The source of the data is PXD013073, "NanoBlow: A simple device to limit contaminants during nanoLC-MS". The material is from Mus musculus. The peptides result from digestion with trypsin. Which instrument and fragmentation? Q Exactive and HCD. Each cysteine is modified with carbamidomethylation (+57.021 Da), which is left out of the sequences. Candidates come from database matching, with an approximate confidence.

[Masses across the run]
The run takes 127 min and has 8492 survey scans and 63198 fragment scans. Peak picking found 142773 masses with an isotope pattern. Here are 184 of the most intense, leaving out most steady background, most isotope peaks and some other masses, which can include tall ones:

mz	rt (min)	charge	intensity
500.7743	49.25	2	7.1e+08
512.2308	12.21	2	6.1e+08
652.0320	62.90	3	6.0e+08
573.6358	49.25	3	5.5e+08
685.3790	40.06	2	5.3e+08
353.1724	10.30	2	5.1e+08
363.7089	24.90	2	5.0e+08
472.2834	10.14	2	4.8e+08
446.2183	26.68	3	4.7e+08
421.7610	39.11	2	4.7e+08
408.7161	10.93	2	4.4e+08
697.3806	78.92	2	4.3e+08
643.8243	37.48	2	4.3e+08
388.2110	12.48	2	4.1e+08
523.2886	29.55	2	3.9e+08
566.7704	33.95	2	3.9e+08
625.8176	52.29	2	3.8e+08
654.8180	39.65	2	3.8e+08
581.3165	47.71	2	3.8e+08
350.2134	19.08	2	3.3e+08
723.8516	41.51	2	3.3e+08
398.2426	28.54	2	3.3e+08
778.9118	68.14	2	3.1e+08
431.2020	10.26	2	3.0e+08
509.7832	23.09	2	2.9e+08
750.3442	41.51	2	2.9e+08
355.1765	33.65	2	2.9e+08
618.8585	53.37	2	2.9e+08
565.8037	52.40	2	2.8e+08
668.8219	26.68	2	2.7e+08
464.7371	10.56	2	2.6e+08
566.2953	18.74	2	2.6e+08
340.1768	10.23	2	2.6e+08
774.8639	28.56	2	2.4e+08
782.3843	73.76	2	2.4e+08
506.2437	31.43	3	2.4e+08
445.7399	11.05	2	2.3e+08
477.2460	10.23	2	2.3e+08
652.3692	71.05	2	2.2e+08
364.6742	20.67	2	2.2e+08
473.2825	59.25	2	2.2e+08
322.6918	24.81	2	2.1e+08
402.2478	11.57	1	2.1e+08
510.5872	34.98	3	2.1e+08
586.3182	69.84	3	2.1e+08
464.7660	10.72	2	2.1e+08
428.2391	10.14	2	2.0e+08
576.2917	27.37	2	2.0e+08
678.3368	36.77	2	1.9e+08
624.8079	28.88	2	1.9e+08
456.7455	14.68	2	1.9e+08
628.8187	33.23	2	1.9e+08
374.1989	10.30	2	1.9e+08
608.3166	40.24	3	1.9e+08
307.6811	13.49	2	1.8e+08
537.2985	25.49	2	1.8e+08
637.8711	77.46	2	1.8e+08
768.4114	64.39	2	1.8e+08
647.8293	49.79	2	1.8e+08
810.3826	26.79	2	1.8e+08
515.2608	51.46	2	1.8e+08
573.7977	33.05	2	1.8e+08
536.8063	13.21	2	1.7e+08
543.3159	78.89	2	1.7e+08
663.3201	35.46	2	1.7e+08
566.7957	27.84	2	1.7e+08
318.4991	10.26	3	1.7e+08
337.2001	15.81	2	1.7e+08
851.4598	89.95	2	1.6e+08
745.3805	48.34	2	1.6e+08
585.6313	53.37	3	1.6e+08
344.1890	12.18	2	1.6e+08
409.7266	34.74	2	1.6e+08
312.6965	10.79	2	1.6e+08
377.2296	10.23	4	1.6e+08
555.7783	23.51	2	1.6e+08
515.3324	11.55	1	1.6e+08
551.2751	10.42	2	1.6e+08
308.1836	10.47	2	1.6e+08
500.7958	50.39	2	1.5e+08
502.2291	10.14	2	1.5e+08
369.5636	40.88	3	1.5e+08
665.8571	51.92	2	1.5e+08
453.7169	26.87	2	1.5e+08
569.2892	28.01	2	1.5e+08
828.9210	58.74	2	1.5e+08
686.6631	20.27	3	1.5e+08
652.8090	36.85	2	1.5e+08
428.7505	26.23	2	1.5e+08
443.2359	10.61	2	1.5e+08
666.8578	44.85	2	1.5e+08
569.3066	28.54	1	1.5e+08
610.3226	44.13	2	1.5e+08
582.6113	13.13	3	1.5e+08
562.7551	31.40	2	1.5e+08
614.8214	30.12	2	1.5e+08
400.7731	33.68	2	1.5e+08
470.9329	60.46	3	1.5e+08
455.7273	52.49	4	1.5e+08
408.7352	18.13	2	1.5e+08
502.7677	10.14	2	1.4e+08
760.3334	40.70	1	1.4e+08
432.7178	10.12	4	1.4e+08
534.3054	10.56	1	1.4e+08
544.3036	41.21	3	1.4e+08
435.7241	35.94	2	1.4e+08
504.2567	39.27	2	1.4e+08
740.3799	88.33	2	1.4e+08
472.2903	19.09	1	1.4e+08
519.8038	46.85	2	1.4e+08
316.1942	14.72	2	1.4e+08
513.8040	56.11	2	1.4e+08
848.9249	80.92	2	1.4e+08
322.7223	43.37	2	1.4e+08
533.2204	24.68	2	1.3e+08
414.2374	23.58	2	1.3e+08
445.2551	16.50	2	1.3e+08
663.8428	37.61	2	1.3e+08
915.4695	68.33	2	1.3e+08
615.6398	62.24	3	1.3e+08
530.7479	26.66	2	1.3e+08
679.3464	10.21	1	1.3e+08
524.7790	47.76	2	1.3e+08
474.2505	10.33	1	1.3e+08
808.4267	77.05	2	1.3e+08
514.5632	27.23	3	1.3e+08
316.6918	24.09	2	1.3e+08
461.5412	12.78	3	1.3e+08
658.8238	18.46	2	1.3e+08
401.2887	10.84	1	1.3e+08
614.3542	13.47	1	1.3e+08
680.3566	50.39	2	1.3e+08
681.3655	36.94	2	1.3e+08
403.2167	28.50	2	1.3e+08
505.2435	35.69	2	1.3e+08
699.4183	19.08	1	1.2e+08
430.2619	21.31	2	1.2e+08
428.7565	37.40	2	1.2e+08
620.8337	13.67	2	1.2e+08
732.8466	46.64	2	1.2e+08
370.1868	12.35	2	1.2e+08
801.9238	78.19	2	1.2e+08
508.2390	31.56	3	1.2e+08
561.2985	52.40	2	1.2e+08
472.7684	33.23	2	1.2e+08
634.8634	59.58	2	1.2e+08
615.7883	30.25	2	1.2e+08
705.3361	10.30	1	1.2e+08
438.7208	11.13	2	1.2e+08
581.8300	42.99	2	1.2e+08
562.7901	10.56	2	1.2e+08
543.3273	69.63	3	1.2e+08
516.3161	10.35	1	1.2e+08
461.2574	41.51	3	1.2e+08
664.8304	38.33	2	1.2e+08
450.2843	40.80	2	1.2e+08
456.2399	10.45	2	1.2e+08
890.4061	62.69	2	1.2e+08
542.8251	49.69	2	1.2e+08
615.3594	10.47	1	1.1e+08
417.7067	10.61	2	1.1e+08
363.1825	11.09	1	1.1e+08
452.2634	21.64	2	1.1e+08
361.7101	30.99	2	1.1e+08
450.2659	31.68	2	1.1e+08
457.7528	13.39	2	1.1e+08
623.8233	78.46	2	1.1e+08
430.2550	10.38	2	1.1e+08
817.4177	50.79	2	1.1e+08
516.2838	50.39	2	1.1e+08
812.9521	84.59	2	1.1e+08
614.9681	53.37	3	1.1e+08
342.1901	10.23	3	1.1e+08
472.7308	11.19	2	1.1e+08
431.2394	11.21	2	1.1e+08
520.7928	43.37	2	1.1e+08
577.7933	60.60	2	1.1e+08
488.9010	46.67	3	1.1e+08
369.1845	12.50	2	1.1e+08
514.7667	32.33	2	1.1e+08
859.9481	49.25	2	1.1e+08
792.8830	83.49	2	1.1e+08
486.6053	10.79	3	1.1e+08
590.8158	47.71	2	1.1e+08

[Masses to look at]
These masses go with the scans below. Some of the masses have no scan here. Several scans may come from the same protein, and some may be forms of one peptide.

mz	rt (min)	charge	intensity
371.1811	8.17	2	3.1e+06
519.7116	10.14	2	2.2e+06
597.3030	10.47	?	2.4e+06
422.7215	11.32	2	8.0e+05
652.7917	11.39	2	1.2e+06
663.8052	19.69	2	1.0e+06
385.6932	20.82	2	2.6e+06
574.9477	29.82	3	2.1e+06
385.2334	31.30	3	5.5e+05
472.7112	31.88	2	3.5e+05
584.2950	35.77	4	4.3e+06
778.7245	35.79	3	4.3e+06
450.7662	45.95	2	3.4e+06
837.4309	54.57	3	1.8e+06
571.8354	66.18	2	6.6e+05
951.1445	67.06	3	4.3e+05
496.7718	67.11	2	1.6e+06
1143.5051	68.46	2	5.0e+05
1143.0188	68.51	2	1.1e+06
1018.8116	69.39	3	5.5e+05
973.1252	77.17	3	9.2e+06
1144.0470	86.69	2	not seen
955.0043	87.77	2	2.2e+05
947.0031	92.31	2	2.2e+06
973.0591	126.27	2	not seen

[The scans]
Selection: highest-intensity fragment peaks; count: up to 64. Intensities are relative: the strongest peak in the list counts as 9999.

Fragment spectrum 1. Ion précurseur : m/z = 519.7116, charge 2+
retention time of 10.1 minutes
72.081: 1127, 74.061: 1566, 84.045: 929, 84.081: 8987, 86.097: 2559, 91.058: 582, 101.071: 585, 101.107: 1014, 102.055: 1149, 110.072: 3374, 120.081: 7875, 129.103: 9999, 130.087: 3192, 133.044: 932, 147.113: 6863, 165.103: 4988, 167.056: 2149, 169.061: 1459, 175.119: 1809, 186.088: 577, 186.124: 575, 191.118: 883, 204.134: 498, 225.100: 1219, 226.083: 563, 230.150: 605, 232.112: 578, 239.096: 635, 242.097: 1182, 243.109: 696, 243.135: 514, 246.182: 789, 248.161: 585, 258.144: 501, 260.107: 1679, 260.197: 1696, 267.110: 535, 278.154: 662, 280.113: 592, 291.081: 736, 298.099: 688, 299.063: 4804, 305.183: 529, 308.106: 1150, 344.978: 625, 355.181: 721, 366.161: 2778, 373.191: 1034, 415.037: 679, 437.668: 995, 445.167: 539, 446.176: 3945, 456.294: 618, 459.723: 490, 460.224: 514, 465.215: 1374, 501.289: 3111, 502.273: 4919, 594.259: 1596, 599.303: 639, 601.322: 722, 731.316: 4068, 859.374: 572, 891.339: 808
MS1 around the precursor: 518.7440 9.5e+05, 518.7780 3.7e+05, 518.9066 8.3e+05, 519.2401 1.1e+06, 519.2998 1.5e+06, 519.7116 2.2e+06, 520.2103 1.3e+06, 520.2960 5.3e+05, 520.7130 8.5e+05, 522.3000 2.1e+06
Peak identities: 147.113 y1+ +K, 248.161 y2+ +T, 305.183 y3+ +G, 465.215 y4+ +C, 594.259 y5+ +E, 731.316 y6+ +H, 366.161 y6++, 891.339 y7+ +C, 446.176 y7++, 308.106 b2+ +FC, 445.167 b3+ +H, 129.103 y1-H2O+, 130.087 y1-NH3+, 230.150 y2-H2O+, 437.668 y7-NH3++, 280.113 a2+, 74.061 T immonium, 84.045 E-H2O immonium, 84.081 K-NH3 immonium, 101.107 K immonium, 102.055 E immonium, 110.072 H immonium, 120.081 F immonium, 133.044 C(cam) immonium
Best hit: FCHECGTK 0.99
Protein: Zinc finger C2HC domain-containing protein 1A (Zc2hc1a, Q8BJH1)

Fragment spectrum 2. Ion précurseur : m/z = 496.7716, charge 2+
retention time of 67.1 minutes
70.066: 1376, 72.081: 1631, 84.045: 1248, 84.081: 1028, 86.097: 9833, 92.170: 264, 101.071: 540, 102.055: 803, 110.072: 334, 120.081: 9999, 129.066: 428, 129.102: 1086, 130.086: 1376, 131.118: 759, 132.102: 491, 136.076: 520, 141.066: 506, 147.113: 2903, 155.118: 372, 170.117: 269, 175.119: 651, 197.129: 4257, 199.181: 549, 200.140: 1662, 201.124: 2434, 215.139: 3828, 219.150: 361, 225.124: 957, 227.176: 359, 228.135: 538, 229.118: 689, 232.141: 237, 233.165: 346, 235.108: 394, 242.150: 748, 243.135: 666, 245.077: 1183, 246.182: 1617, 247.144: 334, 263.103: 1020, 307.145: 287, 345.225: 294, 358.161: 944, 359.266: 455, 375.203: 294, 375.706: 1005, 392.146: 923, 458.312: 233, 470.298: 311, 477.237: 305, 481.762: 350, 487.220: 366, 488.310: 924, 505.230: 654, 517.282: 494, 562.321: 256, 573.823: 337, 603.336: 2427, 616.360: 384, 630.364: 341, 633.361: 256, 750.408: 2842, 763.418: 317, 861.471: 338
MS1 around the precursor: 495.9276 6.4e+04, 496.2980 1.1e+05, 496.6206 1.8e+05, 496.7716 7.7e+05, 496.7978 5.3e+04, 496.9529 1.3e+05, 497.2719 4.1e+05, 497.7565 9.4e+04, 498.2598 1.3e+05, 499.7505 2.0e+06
Peak identities: 147.113 y1+ +K, 246.182 y2+ +V, 359.266 y3+ +L, 488.310 y4+ +E, 603.336 y5+ +D, 750.408 y6+ +F, 375.706 y6++, 243.135 b2+ +EL, 505.230 b4+ +FD, 129.102 y1-H2O+, 130.086 y1-NH3+, 470.298 y4-H2O+, 225.124 b2-H2O+, 487.220 b4-H2O+, 102.055 a1+, 215.139 a2+, 477.237 a4+, 235.108 int. FD-CO, 245.077 int. DE, 263.103 int. FD, 358.161 int. DEL, 392.146 int. FDE, 72.081 V immonium, 84.045 E-H2O immonium, 84.081 K-NH3 immonium, 86.097 L/I immonium, 120.081 F immonium
Best hit: ELFDELVK 0.99
Protein: Adenosine kinase (Adk, P55264)

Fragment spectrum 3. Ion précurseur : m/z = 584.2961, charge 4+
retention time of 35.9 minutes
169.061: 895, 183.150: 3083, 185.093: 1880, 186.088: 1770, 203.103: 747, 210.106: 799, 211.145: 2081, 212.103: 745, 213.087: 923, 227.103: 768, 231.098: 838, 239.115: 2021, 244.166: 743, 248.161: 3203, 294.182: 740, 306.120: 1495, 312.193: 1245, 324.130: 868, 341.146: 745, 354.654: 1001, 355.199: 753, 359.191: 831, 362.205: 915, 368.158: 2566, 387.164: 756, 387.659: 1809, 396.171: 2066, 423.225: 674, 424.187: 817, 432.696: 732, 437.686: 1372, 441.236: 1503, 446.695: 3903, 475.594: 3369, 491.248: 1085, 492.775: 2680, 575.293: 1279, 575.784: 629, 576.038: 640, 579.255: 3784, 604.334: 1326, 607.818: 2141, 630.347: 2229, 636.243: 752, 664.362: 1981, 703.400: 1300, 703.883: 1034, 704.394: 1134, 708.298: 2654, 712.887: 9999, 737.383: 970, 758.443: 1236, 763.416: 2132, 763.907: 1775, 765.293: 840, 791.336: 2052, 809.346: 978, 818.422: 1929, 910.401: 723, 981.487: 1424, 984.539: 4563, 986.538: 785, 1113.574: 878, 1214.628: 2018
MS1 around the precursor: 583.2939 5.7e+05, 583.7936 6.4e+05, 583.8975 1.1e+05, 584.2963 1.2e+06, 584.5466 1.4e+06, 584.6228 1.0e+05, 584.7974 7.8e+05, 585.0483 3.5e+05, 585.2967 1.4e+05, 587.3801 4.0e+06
Peak identities: 248.161 y2+ +TK, 630.347 y6+, 758.443 y7+ +K, 984.539 y9+ +PE, 492.775 y9++, 1113.574 y10+ +E, 1214.628 y11+ +T, 607.818 y11++, 664.362 y12++ +L, 712.887 y13++ +P, 475.594 y13+++, 763.416 y14++ +T, 239.115 b2+ +HT, 368.158 b3+ +E, 579.255 b5+ +PN, 708.298 b6+ +E, 354.654 b6++, 809.346 b7+ +T, 910.401 b8+ +T, 359.191 y3-H2O+, 703.883 y13-H2O++, 791.336 b7-H2O+, 396.171 b7-H2O++, 446.695 b8-H2O++, 183.150 int. PL-CO, 185.093 int. TT-H2O, 203.103 int. TT, 211.145 int. PL, 212.103 int. PN, 213.087 int. TE-H2O, 227.103 int. EP, 231.098 int. TE, 294.182 int. TPL-H2O, 312.193 int. TPL, 341.146 int. EPN, 355.199 int. PEK, 441.236 int. PLTE
Best hit: HTEPNETTPLTEPEKGPVETK 0.99
Protein: a variant or close relative of Neural cell adhesion molecule 1 (Ncam1, P13595)

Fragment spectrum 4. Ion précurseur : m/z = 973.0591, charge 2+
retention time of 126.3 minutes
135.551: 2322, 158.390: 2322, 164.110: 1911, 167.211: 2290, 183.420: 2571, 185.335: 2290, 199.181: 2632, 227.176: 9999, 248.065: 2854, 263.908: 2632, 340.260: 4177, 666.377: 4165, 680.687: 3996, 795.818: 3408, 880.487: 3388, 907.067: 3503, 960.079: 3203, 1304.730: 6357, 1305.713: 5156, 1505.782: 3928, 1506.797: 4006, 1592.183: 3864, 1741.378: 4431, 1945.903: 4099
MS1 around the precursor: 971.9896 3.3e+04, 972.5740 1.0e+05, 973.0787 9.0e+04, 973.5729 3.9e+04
Peak identities: -
Best hit: not identified

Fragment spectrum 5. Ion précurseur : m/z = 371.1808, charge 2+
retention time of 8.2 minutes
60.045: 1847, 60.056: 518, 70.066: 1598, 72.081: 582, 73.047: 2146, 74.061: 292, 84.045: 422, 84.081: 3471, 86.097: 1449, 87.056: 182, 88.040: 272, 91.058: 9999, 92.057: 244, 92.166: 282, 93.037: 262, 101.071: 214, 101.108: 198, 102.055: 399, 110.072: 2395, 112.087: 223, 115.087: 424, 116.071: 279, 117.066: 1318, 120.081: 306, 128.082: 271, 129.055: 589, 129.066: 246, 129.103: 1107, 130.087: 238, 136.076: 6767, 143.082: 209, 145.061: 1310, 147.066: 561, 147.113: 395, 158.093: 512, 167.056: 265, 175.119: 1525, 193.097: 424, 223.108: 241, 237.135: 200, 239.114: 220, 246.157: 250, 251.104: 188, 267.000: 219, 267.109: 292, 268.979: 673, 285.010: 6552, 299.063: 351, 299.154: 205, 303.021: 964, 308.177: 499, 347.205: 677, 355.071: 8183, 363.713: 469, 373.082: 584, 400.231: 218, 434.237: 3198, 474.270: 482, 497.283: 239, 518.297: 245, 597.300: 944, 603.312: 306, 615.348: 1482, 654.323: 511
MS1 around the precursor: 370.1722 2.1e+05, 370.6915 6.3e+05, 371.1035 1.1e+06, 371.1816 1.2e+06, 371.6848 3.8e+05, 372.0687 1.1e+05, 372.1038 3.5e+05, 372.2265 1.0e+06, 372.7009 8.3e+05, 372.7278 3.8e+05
Peak identities: 175.119 y1+ +R, 246.157 y2+ +A, 347.205 y3+ +T, 434.237 y4+ +S, 597.300 y5+ +Y, 299.154 y5++, 654.323 y6+ +G, 145.061 b2+ +SG, 158.093 y1-NH3+, 60.045 a1+, 117.066 a2+, 74.061 T immonium, 112.087 R-NH3 immonium, 136.076 Y immonium
Best hit: SGYSTAR 0.99
Protein: Neurofilament light polypeptide (Nefl, P08551)

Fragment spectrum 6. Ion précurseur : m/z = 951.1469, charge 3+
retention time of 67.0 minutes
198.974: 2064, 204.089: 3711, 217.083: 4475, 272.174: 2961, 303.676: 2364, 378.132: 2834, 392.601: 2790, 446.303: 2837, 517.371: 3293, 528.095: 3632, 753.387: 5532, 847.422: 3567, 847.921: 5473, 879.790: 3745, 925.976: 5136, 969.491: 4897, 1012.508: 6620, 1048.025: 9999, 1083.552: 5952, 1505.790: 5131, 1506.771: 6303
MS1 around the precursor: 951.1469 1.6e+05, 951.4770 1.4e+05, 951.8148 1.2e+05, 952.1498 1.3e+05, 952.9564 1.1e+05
Peak identities: 272.174 y2+ +PR, 1505.790 y14+, 753.387 y14++, 847.422 y16++ +ST, 1012.508 y20++, 1048.025 y21++ +A, 1083.552 y22++ +A, 217.083 b2+ +SE, 847.921 y16++ isotope
Best hit: SEIGGELAASSGVSTPGSVGHDIITEQPR 0.90
Protein: Huntingtin (Htt, P42859)

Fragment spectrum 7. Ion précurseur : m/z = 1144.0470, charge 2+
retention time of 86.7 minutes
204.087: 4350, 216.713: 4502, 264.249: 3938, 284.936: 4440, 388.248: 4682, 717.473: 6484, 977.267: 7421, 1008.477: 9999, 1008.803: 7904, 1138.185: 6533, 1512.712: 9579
Peak identities: 388.248 y3+ +QLK, 1512.712 y12+
Best hit: QAESASEAAKKYM(+15.99)EENDQLK as its M+1 isotope 0.45
Protein: B-cell receptor-associated protein 31 (Bcap31, Q61335), if the peptide is right

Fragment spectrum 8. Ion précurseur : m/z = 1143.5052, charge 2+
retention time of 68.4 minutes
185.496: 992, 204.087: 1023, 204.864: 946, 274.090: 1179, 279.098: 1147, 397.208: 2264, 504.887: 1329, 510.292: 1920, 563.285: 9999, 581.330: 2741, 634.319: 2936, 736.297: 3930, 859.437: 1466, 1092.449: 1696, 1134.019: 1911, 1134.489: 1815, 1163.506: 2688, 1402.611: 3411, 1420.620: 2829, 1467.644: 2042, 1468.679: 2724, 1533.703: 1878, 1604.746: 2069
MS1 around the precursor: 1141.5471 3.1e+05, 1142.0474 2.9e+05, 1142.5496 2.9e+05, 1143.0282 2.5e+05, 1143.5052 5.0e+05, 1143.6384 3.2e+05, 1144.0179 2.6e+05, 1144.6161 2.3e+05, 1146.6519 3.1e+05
Peak identities: 1163.506 y11+, 1420.620 y13+ +Q(+0.98)Q, 1533.703 y14+ +L, 1604.746 y15+ +A, 1402.611 y13-H2O+, 736.297 b6-NH3+, 1134.489 parent-H2O++
Best hit: QFYDQALQ(+0.98)QAVMDDDANNAK 0.40; QFYDQALQQ(+0.98)AVMDDDANNAK 0.35; QFYDQALQQAVMDDDAN(+0.98)NAK 0.05
Protein: CD81 antigen (Cd81, P35762)

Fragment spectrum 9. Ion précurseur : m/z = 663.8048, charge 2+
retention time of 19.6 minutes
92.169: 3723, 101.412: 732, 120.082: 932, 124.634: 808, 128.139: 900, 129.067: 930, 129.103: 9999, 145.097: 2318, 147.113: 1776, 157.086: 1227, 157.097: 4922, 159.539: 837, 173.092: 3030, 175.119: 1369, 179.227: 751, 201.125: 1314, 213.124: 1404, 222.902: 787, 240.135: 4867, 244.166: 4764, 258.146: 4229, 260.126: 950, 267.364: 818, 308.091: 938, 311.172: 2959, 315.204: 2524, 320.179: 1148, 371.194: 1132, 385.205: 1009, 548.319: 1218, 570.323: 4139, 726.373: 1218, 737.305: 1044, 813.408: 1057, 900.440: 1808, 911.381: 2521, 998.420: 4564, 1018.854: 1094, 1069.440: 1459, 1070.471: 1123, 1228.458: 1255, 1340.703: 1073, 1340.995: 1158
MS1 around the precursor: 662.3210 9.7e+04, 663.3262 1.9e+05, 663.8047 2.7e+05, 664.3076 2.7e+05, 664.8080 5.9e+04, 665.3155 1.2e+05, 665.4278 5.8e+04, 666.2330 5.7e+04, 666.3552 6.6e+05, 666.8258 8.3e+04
Peak identities: 147.113 y1+ +K, 244.166 y2+ +P, 315.204 y3+ +A, 570.323 y6+ +PAS, 911.381 y9+ +SSS(+79.97), 998.420 y10+ +S, 1069.440 y11+ +A, 157.097 b2+ +GV, 258.146 b3+ +T, 385.205 y4-NH3+, 320.179 y7-H3PO4++, 726.373 y8-H3PO4+, 813.408 y9-H3PO4+, 900.440 y10-H3PO4+, 240.135 b3-H2O+, 311.172 b4-H2O+, 129.103 a2+, 145.097 int. TA-CO, 173.092 int. TA, 201.125 int. VT, 260.126 int. TAS
Best hit: GVTASSSS(+79.97)PASAPK 0.85; GVTASSS(+79.97)SPASAPK 0.15
Protein: Neural cell adhesion molecule 1 (Ncam1, P13595)

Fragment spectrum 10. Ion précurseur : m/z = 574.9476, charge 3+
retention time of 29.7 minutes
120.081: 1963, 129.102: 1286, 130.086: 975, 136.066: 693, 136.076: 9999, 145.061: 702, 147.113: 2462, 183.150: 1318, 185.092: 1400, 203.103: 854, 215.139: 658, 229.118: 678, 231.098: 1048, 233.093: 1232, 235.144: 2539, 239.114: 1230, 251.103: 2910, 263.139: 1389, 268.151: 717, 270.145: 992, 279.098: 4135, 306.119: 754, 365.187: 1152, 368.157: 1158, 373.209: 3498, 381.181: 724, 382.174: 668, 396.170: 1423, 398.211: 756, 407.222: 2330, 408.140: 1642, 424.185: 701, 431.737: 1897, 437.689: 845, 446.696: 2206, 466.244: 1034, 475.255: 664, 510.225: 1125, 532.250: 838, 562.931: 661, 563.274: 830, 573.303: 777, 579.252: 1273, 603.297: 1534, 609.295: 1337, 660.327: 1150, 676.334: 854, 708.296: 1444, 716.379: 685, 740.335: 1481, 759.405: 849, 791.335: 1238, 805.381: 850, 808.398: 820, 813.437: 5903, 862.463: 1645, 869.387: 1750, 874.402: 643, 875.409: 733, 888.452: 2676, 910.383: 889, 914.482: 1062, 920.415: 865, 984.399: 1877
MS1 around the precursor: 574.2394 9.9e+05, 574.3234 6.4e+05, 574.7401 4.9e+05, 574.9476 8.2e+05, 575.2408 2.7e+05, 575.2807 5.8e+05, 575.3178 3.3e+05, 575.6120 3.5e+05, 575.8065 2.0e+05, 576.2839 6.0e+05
Relative to scan 3, this peptide measures about 611.33 Da lighter. Recurring here: scan 3's b2+, b3+, b5+, b6+ and b8+. Moved by the same mass, divided by the ion's charge: that scan's y7+ to 147.113 (y1+ here), y9+ to 373.209 (y3+ here), y11+ to 603.297 (y5+ here), y13++ to 407.222 (y7++ here).
Peak identities: 147.113 y1+ +K, 373.209 y3+ +PE, 603.297 y5+ +TE, 716.379 y6+ +L, 813.437 y7+ +P, 407.222 y7++, 914.482 y8+ +T, 239.114 b2+ +HT, 368.157 b3+ +E, 579.252 b5+ +PN, 708.296 b6+ +E, 910.383 b8+ +TT, 129.102 y1-H2O+, 130.086 y1-NH3+, 398.211 y7-H2O++, 791.335 b7-H2O+, 396.170 b7-H2O++, 446.696 b8-H2O++
Best hit: HTEPNETTPLTEPEK 0.99
Protein: a variant or close relative of Neural cell adhesion molecule 1 (Ncam1, P13595)
Likely also present: YDEM(+15.99)VESMK (2+), giving 279.098 b2+, 365.187 y3+, 408.140 b3+, 740.335 y6+, 984.399 y8+

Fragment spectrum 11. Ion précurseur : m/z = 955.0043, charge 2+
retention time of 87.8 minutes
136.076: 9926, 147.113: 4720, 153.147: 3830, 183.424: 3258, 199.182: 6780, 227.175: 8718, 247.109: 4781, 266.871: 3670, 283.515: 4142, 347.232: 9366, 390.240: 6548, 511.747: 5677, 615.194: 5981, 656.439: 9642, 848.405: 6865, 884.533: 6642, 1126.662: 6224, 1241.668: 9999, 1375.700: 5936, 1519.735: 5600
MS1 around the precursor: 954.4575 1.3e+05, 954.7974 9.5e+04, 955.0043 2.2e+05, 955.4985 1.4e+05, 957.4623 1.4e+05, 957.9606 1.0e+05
Peak identities: 147.113 y1+ +K, 347.232 y3+ +TV, 656.439 y6+ +PVL, 884.533 y8+ +NN, 1126.662 y10+ +EI, 1241.668 y11+ +D, 1519.735 y13+ +MM(+15.99), 227.175 b2+ +IL, 390.240 b3+ +Y, 199.182 a2+, 136.076 Y immonium
Best hit: ILYMM(+15.99)DEINNPVLTVK 0.75; ILYM(+15.99)MDEINNPVLTVK 0.25
Protein: Cytochrome c oxidase subunit 2 (Mtco2, P00405)

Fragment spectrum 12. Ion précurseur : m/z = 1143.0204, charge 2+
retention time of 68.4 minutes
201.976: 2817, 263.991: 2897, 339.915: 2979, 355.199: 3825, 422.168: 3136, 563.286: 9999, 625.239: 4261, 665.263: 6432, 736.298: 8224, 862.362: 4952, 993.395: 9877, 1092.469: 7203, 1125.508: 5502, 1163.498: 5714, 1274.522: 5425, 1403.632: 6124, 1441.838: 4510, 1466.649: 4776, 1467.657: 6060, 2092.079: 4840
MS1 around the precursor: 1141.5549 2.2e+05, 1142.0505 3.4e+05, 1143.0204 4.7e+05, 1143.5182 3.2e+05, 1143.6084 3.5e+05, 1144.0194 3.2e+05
Peak identities: 862.362 y8+, 993.395 y9+ +M, 1092.469 y10+ +V, 1163.498 y11+ +A, 1274.522 y12-NH3+, 422.168 b3-NH3+, 665.263 b5-NH3+, 736.298 b6-NH3+
Best hit: QFYDQALQQAVMDDDANNAK 0.60
Protein: CD81 antigen (Cd81, P35762), if the peptide is right

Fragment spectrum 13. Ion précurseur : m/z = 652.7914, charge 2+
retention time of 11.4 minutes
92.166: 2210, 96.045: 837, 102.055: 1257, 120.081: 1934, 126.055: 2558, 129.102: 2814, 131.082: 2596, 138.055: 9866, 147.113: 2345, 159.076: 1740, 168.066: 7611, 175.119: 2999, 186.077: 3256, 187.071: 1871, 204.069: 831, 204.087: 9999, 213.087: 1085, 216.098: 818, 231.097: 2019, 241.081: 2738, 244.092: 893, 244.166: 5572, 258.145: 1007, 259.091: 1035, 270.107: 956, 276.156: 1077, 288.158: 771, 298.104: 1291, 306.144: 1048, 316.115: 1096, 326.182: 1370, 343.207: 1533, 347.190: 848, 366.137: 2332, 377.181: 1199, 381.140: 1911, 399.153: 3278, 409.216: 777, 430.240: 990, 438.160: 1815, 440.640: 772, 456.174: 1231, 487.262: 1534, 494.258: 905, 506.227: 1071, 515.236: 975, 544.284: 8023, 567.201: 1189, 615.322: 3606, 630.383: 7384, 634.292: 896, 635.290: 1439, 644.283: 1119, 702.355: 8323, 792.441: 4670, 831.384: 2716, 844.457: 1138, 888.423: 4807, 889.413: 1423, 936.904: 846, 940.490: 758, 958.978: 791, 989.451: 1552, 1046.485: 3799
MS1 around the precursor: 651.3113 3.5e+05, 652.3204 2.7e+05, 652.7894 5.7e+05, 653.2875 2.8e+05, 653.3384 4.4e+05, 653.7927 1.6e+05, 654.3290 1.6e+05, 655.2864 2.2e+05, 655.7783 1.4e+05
Peak identities: 175.119 y1+ +R, 343.207 y3+ +PA, 430.240 y4+ +S, 487.262 y5+ +G, 544.284 y6+ +G, 615.322 y7+ +A, 702.355 y8+ +S, 831.384 y9+ +E, 888.423 y10+ +G, 989.451 y11+ +T, 1046.485 y12+ +G, 259.091 b2+ +EE, 316.115 b3+ +G, 326.182 y3-NH3+, 515.236 y12-NH3++, 241.081 b2-H2O+, 298.104 b3-H2O+, 399.153 b4-H2O+, 456.174 b5-H2O+, 102.055 a1+, 231.097 a2+, 644.283 parent-NH3++, 216.098 int. GTG
Best hit: EEGTGESAGGSPAR 0.99
Protein: Syntaphilin (Snph, Q80U23)

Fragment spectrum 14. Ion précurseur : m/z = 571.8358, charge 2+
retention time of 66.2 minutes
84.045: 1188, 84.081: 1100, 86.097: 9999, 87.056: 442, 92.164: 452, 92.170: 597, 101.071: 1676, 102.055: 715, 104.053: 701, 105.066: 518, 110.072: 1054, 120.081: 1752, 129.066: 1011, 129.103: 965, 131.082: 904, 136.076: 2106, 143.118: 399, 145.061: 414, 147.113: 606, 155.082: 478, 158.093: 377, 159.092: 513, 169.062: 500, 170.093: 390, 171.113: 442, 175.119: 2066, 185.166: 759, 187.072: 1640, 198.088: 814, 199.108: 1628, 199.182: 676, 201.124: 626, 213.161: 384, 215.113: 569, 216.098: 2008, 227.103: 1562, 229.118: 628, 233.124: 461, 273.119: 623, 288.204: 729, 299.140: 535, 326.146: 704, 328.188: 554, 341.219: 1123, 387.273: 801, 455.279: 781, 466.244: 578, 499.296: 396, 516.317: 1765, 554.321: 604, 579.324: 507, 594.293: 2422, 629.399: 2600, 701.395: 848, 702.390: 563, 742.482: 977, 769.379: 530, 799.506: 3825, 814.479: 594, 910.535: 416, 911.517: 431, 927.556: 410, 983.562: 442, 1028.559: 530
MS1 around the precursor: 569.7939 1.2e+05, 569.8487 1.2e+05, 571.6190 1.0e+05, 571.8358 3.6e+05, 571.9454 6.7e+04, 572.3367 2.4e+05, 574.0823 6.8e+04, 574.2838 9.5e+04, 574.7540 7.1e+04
Peak identities: 175.119 y1+ +R, 288.204 y2+ +L, 387.273 y3+ +V, 516.317 y4+ +E, 629.399 y5+ +L, 742.482 y6+ +L, 799.506 y7+ +G, 927.556 y8+ +Q, 129.066 b2+ +AG, 216.098 b3+ +S, 158.093 y1-NH3+, 910.535 y8-NH3+, 455.279 y8-H2O++, 198.088 b3-H2O+, 326.146 b4-H2O+, 101.071 a2+, 143.118 int. GL-CO, 145.061 int. GS, 171.113 int. GL, 185.166 int. VL-CO, 201.124 int. EV-CO, 213.161 int. VL, 229.118 int. EV, 273.119 int. GSQ, 84.045 E-H2O immonium, 86.097 L/I immonium, 102.055 E immonium
Best hit: AGSQGLLEVLR 0.99
Protein: Zinc transporter ZIP12 (Slc39a12, Q5FWH7)

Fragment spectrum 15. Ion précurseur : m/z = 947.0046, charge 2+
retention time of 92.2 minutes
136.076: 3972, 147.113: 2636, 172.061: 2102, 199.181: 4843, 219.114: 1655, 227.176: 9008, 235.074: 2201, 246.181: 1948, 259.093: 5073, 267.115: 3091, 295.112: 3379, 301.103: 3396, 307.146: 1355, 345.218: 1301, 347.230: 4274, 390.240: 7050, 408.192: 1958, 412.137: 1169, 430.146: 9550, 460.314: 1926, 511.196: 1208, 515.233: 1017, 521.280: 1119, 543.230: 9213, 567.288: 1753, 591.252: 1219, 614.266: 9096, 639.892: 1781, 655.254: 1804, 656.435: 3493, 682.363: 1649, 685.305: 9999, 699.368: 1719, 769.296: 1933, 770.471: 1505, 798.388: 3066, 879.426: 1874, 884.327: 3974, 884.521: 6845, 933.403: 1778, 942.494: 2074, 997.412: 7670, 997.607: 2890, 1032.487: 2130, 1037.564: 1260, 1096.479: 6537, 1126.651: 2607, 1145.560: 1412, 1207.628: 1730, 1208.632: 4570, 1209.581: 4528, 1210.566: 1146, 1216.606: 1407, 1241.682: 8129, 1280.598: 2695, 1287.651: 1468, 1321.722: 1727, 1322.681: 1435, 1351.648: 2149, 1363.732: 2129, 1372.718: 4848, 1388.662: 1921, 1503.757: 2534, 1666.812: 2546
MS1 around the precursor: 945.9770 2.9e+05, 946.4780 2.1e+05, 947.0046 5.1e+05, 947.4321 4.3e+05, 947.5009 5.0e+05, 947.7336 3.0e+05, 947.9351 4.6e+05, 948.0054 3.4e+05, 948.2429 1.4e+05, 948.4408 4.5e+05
Peak identities: 147.113 y1+ +K, 246.181 y2+ +V, 347.230 y3+ +T, 460.314 y4+ +L, 656.435 y6+ +PV, 884.521 y8+ +NN, 997.607 y9+ +I, 1126.651 y10+ +E, 1241.682 y11+ +D, 1372.718 y12+ +M, 1503.757 y13+ +M, 1666.812 y14+ +Y, 227.176 b2+ +IL, 390.240 b3+ +Y, 521.280 b4+ +M, 199.181 a2+, 136.076 Y immonium
Best hit: ILYMMDEINNPVLTVK 0.99
Protein: Cytochrome c oxidase subunit 2 (Mtco2, P00405)

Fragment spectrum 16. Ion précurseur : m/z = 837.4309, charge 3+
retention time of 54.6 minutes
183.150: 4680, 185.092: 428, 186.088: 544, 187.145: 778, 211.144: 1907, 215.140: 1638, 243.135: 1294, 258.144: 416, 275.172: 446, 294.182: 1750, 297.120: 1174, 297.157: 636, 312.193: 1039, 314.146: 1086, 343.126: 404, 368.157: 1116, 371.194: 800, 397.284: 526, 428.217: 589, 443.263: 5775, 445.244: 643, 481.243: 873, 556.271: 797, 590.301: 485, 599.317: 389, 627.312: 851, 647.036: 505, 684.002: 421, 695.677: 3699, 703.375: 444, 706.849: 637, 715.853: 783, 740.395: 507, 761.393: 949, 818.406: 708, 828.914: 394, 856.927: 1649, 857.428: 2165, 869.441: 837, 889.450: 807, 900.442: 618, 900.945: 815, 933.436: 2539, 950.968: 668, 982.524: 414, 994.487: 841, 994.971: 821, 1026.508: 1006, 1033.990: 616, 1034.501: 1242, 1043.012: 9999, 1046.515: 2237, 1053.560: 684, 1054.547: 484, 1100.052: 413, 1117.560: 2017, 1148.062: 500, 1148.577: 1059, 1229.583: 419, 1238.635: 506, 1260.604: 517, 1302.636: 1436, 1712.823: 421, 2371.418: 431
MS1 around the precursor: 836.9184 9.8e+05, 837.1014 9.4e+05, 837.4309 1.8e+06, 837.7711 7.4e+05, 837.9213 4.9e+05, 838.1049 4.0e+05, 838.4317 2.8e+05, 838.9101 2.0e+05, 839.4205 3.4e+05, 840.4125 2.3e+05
Peak identities: 761.393 y7+, 889.450 y8+ +Q, 1026.508 y9+ +H, 1260.604 y11+ +AY, 1712.823 y15+, 856.927 y15++, 900.442 y16++ +S, 950.968 y17++ +T, 994.487 y18++ +S, 1043.012 y19++ +P, 1148.062 y21++ +PI, 215.140 b2+ +LT, 312.193 b3+ +P, 1033.990 y19-H2O++, 1034.501 y19-NH3++, 294.182 b3-H2O+, 187.145 a2+, 857.428 y15++ isotope, 900.945 y16++ isotope
Best hit: LTPIPSTSPNLQAYHQGNTQVSR as its M+1 isotope 0.70
Protein: Exopolyphosphatase PRUNE1 (Prune1, Q8BIW1), if the peptide is right

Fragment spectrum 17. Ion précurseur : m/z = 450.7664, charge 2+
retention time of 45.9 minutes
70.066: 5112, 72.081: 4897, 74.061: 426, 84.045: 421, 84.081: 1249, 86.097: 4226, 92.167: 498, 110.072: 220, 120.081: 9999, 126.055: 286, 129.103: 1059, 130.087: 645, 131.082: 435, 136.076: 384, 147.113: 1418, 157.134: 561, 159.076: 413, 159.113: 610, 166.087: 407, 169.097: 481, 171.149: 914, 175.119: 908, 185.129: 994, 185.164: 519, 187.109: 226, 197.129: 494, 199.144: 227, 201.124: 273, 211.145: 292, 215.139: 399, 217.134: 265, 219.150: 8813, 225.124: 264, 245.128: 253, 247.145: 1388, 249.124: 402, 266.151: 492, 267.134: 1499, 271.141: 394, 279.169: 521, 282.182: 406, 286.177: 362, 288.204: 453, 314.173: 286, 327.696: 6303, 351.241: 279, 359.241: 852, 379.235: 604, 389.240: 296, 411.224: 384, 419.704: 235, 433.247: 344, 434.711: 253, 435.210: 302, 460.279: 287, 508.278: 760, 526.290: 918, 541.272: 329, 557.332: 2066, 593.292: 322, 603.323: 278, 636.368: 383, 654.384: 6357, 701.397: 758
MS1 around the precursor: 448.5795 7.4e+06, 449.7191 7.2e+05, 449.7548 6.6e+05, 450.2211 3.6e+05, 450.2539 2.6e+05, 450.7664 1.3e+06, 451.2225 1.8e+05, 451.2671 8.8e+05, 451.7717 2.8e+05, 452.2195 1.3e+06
Peak identities: 147.113 y1+ +K, 389.240 y3+ +LE, 460.279 y4+ +A, 557.332 y5+ +P, 279.169 y5++, 654.384 y6+ +P, 327.696 y6++, 247.145 b2+ +FV, 129.103 y1-H2O+, 130.087 y1-NH3+, 636.368 y6-H2O+, 219.150 a2+, 157.134 int. AL-CO, 169.097 int. PA, 185.129 int. AL, 197.129 int. VP, 266.151 int. PPA, 282.182 int. PAL, 314.173 int. ALE, 379.235 int. PPAL, 411.224 int. PALE, 508.278 int. PPALE, 70.066 P immonium, 72.081 V immonium, 84.045 E-H2O immonium, 84.081 K-NH3 immonium, 86.097 L/I immonium, 120.081 F immonium
Best hit: FVPPALEK 0.99
Protein: NAD(P)H-hydrate epimerase (Naxe, Q8K4Z3)

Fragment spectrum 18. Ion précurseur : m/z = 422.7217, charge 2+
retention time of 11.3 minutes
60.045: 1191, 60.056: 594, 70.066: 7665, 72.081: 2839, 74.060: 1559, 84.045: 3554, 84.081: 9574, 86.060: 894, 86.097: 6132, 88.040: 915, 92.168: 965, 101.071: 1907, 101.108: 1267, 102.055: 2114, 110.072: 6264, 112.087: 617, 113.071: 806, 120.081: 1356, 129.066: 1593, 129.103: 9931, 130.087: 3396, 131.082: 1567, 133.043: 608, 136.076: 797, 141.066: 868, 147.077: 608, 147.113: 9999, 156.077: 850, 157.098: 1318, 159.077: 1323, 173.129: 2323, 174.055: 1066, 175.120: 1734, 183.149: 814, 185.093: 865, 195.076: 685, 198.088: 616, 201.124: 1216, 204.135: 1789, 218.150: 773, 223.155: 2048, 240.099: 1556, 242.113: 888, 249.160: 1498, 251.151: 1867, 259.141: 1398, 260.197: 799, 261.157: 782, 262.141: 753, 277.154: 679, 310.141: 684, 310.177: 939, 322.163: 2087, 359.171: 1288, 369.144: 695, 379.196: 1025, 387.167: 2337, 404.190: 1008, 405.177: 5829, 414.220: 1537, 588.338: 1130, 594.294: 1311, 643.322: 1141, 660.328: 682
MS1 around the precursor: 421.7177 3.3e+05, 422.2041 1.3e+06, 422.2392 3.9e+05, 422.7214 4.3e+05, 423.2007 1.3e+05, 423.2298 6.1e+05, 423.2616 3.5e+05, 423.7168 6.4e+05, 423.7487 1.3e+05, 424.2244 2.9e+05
Peak identities: 147.113 y1+ +K, 594.294 y5+, 251.151 b2+ +HL, 129.103 y1-H2O+, 130.087 y1-NH3+, 223.155 a2+, 60.045 S immonium, 84.081 K-NH3 immonium, 86.097 L/I immonium, 101.108 K immonium, 110.072 H immonium, 133.043 C(cam) immonium
Best hit: HLISSCK 0.75
Protein: Sorbin and SH3 domain-containing protein 2 (Sorbs2, Q3UTJ2), if the peptide is right

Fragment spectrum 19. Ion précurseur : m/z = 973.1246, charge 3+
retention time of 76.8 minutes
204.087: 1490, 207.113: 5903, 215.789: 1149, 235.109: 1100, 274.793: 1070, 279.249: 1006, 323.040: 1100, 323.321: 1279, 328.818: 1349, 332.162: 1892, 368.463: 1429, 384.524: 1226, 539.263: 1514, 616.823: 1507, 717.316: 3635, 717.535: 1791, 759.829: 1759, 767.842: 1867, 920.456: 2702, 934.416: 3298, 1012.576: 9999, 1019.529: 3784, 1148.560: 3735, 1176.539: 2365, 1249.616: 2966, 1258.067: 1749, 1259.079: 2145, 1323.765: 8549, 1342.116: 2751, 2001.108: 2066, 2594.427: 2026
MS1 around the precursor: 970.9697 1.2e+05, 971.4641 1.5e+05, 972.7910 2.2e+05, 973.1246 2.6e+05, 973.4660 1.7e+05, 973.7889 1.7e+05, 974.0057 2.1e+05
Peak identities: 920.456 y8+, 1019.529 y9+ +V, 1148.560 y10+ +E, 1249.616 y11+ +T, 1176.539 y20++, 1258.067 y21++ +Y, 1342.116 y23++ +PA, 235.109 b2+ +SF, 332.162 b3+ +P, 207.113 a2+
Best hit: SFPAYYTSHVQ(+0.98)EEQTEVEETIEATK 0.50; SFPAYYTSHVQEEQ(+0.98)TEVEETIEATK 0.30
Protein: Neurofilament light polypeptide (Nefl, P08551), if the peptide is right

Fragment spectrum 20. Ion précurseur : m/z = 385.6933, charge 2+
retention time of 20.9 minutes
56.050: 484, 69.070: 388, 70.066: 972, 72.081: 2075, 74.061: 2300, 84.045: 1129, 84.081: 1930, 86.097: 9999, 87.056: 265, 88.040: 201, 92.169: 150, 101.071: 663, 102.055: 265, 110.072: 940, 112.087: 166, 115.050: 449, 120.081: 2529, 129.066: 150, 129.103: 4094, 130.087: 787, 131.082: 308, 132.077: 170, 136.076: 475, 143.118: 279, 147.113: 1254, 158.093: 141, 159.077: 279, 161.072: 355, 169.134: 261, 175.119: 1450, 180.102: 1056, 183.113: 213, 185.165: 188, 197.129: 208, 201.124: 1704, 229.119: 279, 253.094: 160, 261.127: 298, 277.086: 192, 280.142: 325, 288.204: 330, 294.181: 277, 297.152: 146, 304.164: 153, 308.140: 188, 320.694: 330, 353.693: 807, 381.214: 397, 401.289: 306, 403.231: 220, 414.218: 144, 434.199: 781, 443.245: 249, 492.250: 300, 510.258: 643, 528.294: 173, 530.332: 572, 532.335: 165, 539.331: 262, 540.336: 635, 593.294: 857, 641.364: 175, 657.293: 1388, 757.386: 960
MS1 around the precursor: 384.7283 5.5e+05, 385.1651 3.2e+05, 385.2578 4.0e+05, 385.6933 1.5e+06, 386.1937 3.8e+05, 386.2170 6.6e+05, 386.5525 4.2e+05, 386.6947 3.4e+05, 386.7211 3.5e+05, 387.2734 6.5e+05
Peak identities: -
Best hit: no peptide assigned

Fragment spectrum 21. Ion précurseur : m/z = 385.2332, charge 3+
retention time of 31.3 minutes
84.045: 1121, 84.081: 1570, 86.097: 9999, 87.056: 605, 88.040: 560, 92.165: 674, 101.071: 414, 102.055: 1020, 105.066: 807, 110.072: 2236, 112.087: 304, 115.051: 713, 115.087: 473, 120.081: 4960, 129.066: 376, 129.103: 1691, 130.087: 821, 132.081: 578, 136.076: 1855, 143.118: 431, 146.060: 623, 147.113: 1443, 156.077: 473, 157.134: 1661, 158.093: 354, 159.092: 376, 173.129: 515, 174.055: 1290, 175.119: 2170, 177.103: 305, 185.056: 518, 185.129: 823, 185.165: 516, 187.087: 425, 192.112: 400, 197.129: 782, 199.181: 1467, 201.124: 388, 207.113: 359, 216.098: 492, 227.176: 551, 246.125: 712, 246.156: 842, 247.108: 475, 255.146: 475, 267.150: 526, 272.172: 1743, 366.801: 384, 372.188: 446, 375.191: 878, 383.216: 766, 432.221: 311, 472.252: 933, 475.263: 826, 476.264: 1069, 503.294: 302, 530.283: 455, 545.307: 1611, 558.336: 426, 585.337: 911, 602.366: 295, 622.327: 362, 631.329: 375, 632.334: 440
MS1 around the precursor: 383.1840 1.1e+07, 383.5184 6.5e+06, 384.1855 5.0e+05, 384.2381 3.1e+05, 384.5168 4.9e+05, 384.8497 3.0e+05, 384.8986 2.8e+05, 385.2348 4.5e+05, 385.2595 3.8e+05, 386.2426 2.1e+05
Peak identities: -
Best hit: unknown

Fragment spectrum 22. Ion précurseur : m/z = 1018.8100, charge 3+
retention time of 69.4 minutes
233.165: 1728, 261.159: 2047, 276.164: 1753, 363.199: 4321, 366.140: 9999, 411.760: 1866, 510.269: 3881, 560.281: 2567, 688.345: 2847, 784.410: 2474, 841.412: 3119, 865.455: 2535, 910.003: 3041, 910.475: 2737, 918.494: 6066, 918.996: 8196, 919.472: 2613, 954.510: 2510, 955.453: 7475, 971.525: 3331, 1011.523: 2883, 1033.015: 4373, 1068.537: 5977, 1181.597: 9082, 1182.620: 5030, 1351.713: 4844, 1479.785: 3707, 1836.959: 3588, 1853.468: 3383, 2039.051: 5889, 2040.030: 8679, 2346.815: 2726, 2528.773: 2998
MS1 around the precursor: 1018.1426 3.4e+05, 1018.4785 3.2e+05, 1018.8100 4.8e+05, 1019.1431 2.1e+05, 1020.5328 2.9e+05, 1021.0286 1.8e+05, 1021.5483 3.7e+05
Peak identities: -
Best hit: no confident match

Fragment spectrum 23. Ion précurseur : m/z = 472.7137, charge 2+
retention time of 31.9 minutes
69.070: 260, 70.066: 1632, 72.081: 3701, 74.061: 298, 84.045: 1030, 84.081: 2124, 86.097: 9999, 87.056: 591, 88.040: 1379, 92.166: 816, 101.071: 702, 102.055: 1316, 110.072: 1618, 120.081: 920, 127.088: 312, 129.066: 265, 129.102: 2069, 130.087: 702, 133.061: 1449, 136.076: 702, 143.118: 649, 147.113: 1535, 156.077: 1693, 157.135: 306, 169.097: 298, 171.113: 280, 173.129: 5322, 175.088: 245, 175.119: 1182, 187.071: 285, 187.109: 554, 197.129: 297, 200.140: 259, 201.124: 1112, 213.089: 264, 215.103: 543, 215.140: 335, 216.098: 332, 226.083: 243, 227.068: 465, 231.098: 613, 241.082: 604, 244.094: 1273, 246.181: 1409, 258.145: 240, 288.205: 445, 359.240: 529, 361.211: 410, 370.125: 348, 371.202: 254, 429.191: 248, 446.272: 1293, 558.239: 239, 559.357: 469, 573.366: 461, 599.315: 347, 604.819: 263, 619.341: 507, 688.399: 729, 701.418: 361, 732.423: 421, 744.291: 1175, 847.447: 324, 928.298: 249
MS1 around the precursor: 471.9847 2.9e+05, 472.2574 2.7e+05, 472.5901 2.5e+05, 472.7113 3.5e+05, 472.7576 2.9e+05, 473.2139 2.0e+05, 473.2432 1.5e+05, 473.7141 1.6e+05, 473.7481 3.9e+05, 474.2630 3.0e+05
Peak identities: 156.077 y1+ +H, 429.191 y3+ +SW, 558.239 y4+ +E, 744.291 y6+ +GE, 201.124 b2+ +SL, 258.145 b3+ +G, 173.129 a2+, 84.045 E-H2O immonium, 86.097 L/I immonium, 102.055 E immonium, 110.072 H immonium
Best hit: SLGEESWH 0.45
Protein: Neural cell adhesion molecule 1 (Ncam1, P13595), if the peptide is right

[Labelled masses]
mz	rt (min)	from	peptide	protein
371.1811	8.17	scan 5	SGYSTAR	Nefl
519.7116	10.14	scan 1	FCHECGTK	Zc2hc1a
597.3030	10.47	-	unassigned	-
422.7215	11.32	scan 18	HLISSCK (uncertain)	Sorbs2, if the peptide is right
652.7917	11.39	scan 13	EEGTGESAGGSPAR	Snph
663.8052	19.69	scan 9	GVTASSSS(+79.97)PASAPK (site uncertain)	Ncam1
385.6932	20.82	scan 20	unassigned	-
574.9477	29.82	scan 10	HTEPNETTPLTEPEK	a variant or close relative of Ncam1
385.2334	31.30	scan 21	unassigned	-
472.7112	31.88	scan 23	SLGEESWH (only a guess)	Ncam1, if the peptide is right
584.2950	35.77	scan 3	HTEPNETTPLTEPEKGPVETK	a variant or close relative of Ncam1
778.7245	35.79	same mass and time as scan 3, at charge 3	HTEPNETTPLTEPEKGPVETK	a variant or close relative of Ncam1
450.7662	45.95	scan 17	FVPPALEK	Naxe
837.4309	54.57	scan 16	LTPIPSTSPNLQAYHQGNTQVSR as its M+1 isotope (uncertain)	Prune1, if the peptide is right
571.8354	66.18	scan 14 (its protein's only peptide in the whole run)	AGSQGLLEVLR	Slc39a12 (rests on one peptide)
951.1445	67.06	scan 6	SEIGGELAASSGVSTPGSVGHDIITEQPR	Htt
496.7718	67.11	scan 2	ELFDELVK	Adk
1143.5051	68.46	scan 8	QFYDQALQ(+0.98)QAVMDDDANNAK (site uncertain)	Cd81
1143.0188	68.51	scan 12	QFYDQALQQAVMDDDANNAK (uncertain)	Cd81, if the peptide is right
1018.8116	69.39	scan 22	unassigned	-
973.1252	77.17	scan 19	SFPAYYTSHVQ(+0.98)EEQTEVEETIEATK (uncertain)	Nefl, if the peptide is right
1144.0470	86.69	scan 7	QAESASEAAKKYM(+15.99)EENDQLK as its M+1 isotope (only a guess)	Bcap31, if the peptide is right
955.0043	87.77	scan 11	ILYMM(+15.99)DEINNPVLTVK (site uncertain)	Mtco2
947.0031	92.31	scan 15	ILYMMDEINNPVLTVK	Mtco2
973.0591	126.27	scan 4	unassigned	-

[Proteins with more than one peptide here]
- Scans 3, 9 and 10: 3 peptides of Neural cell adhesion molecule 1 (Ncam1, P13595) or of its close relatives. Scan 23 may belong here too.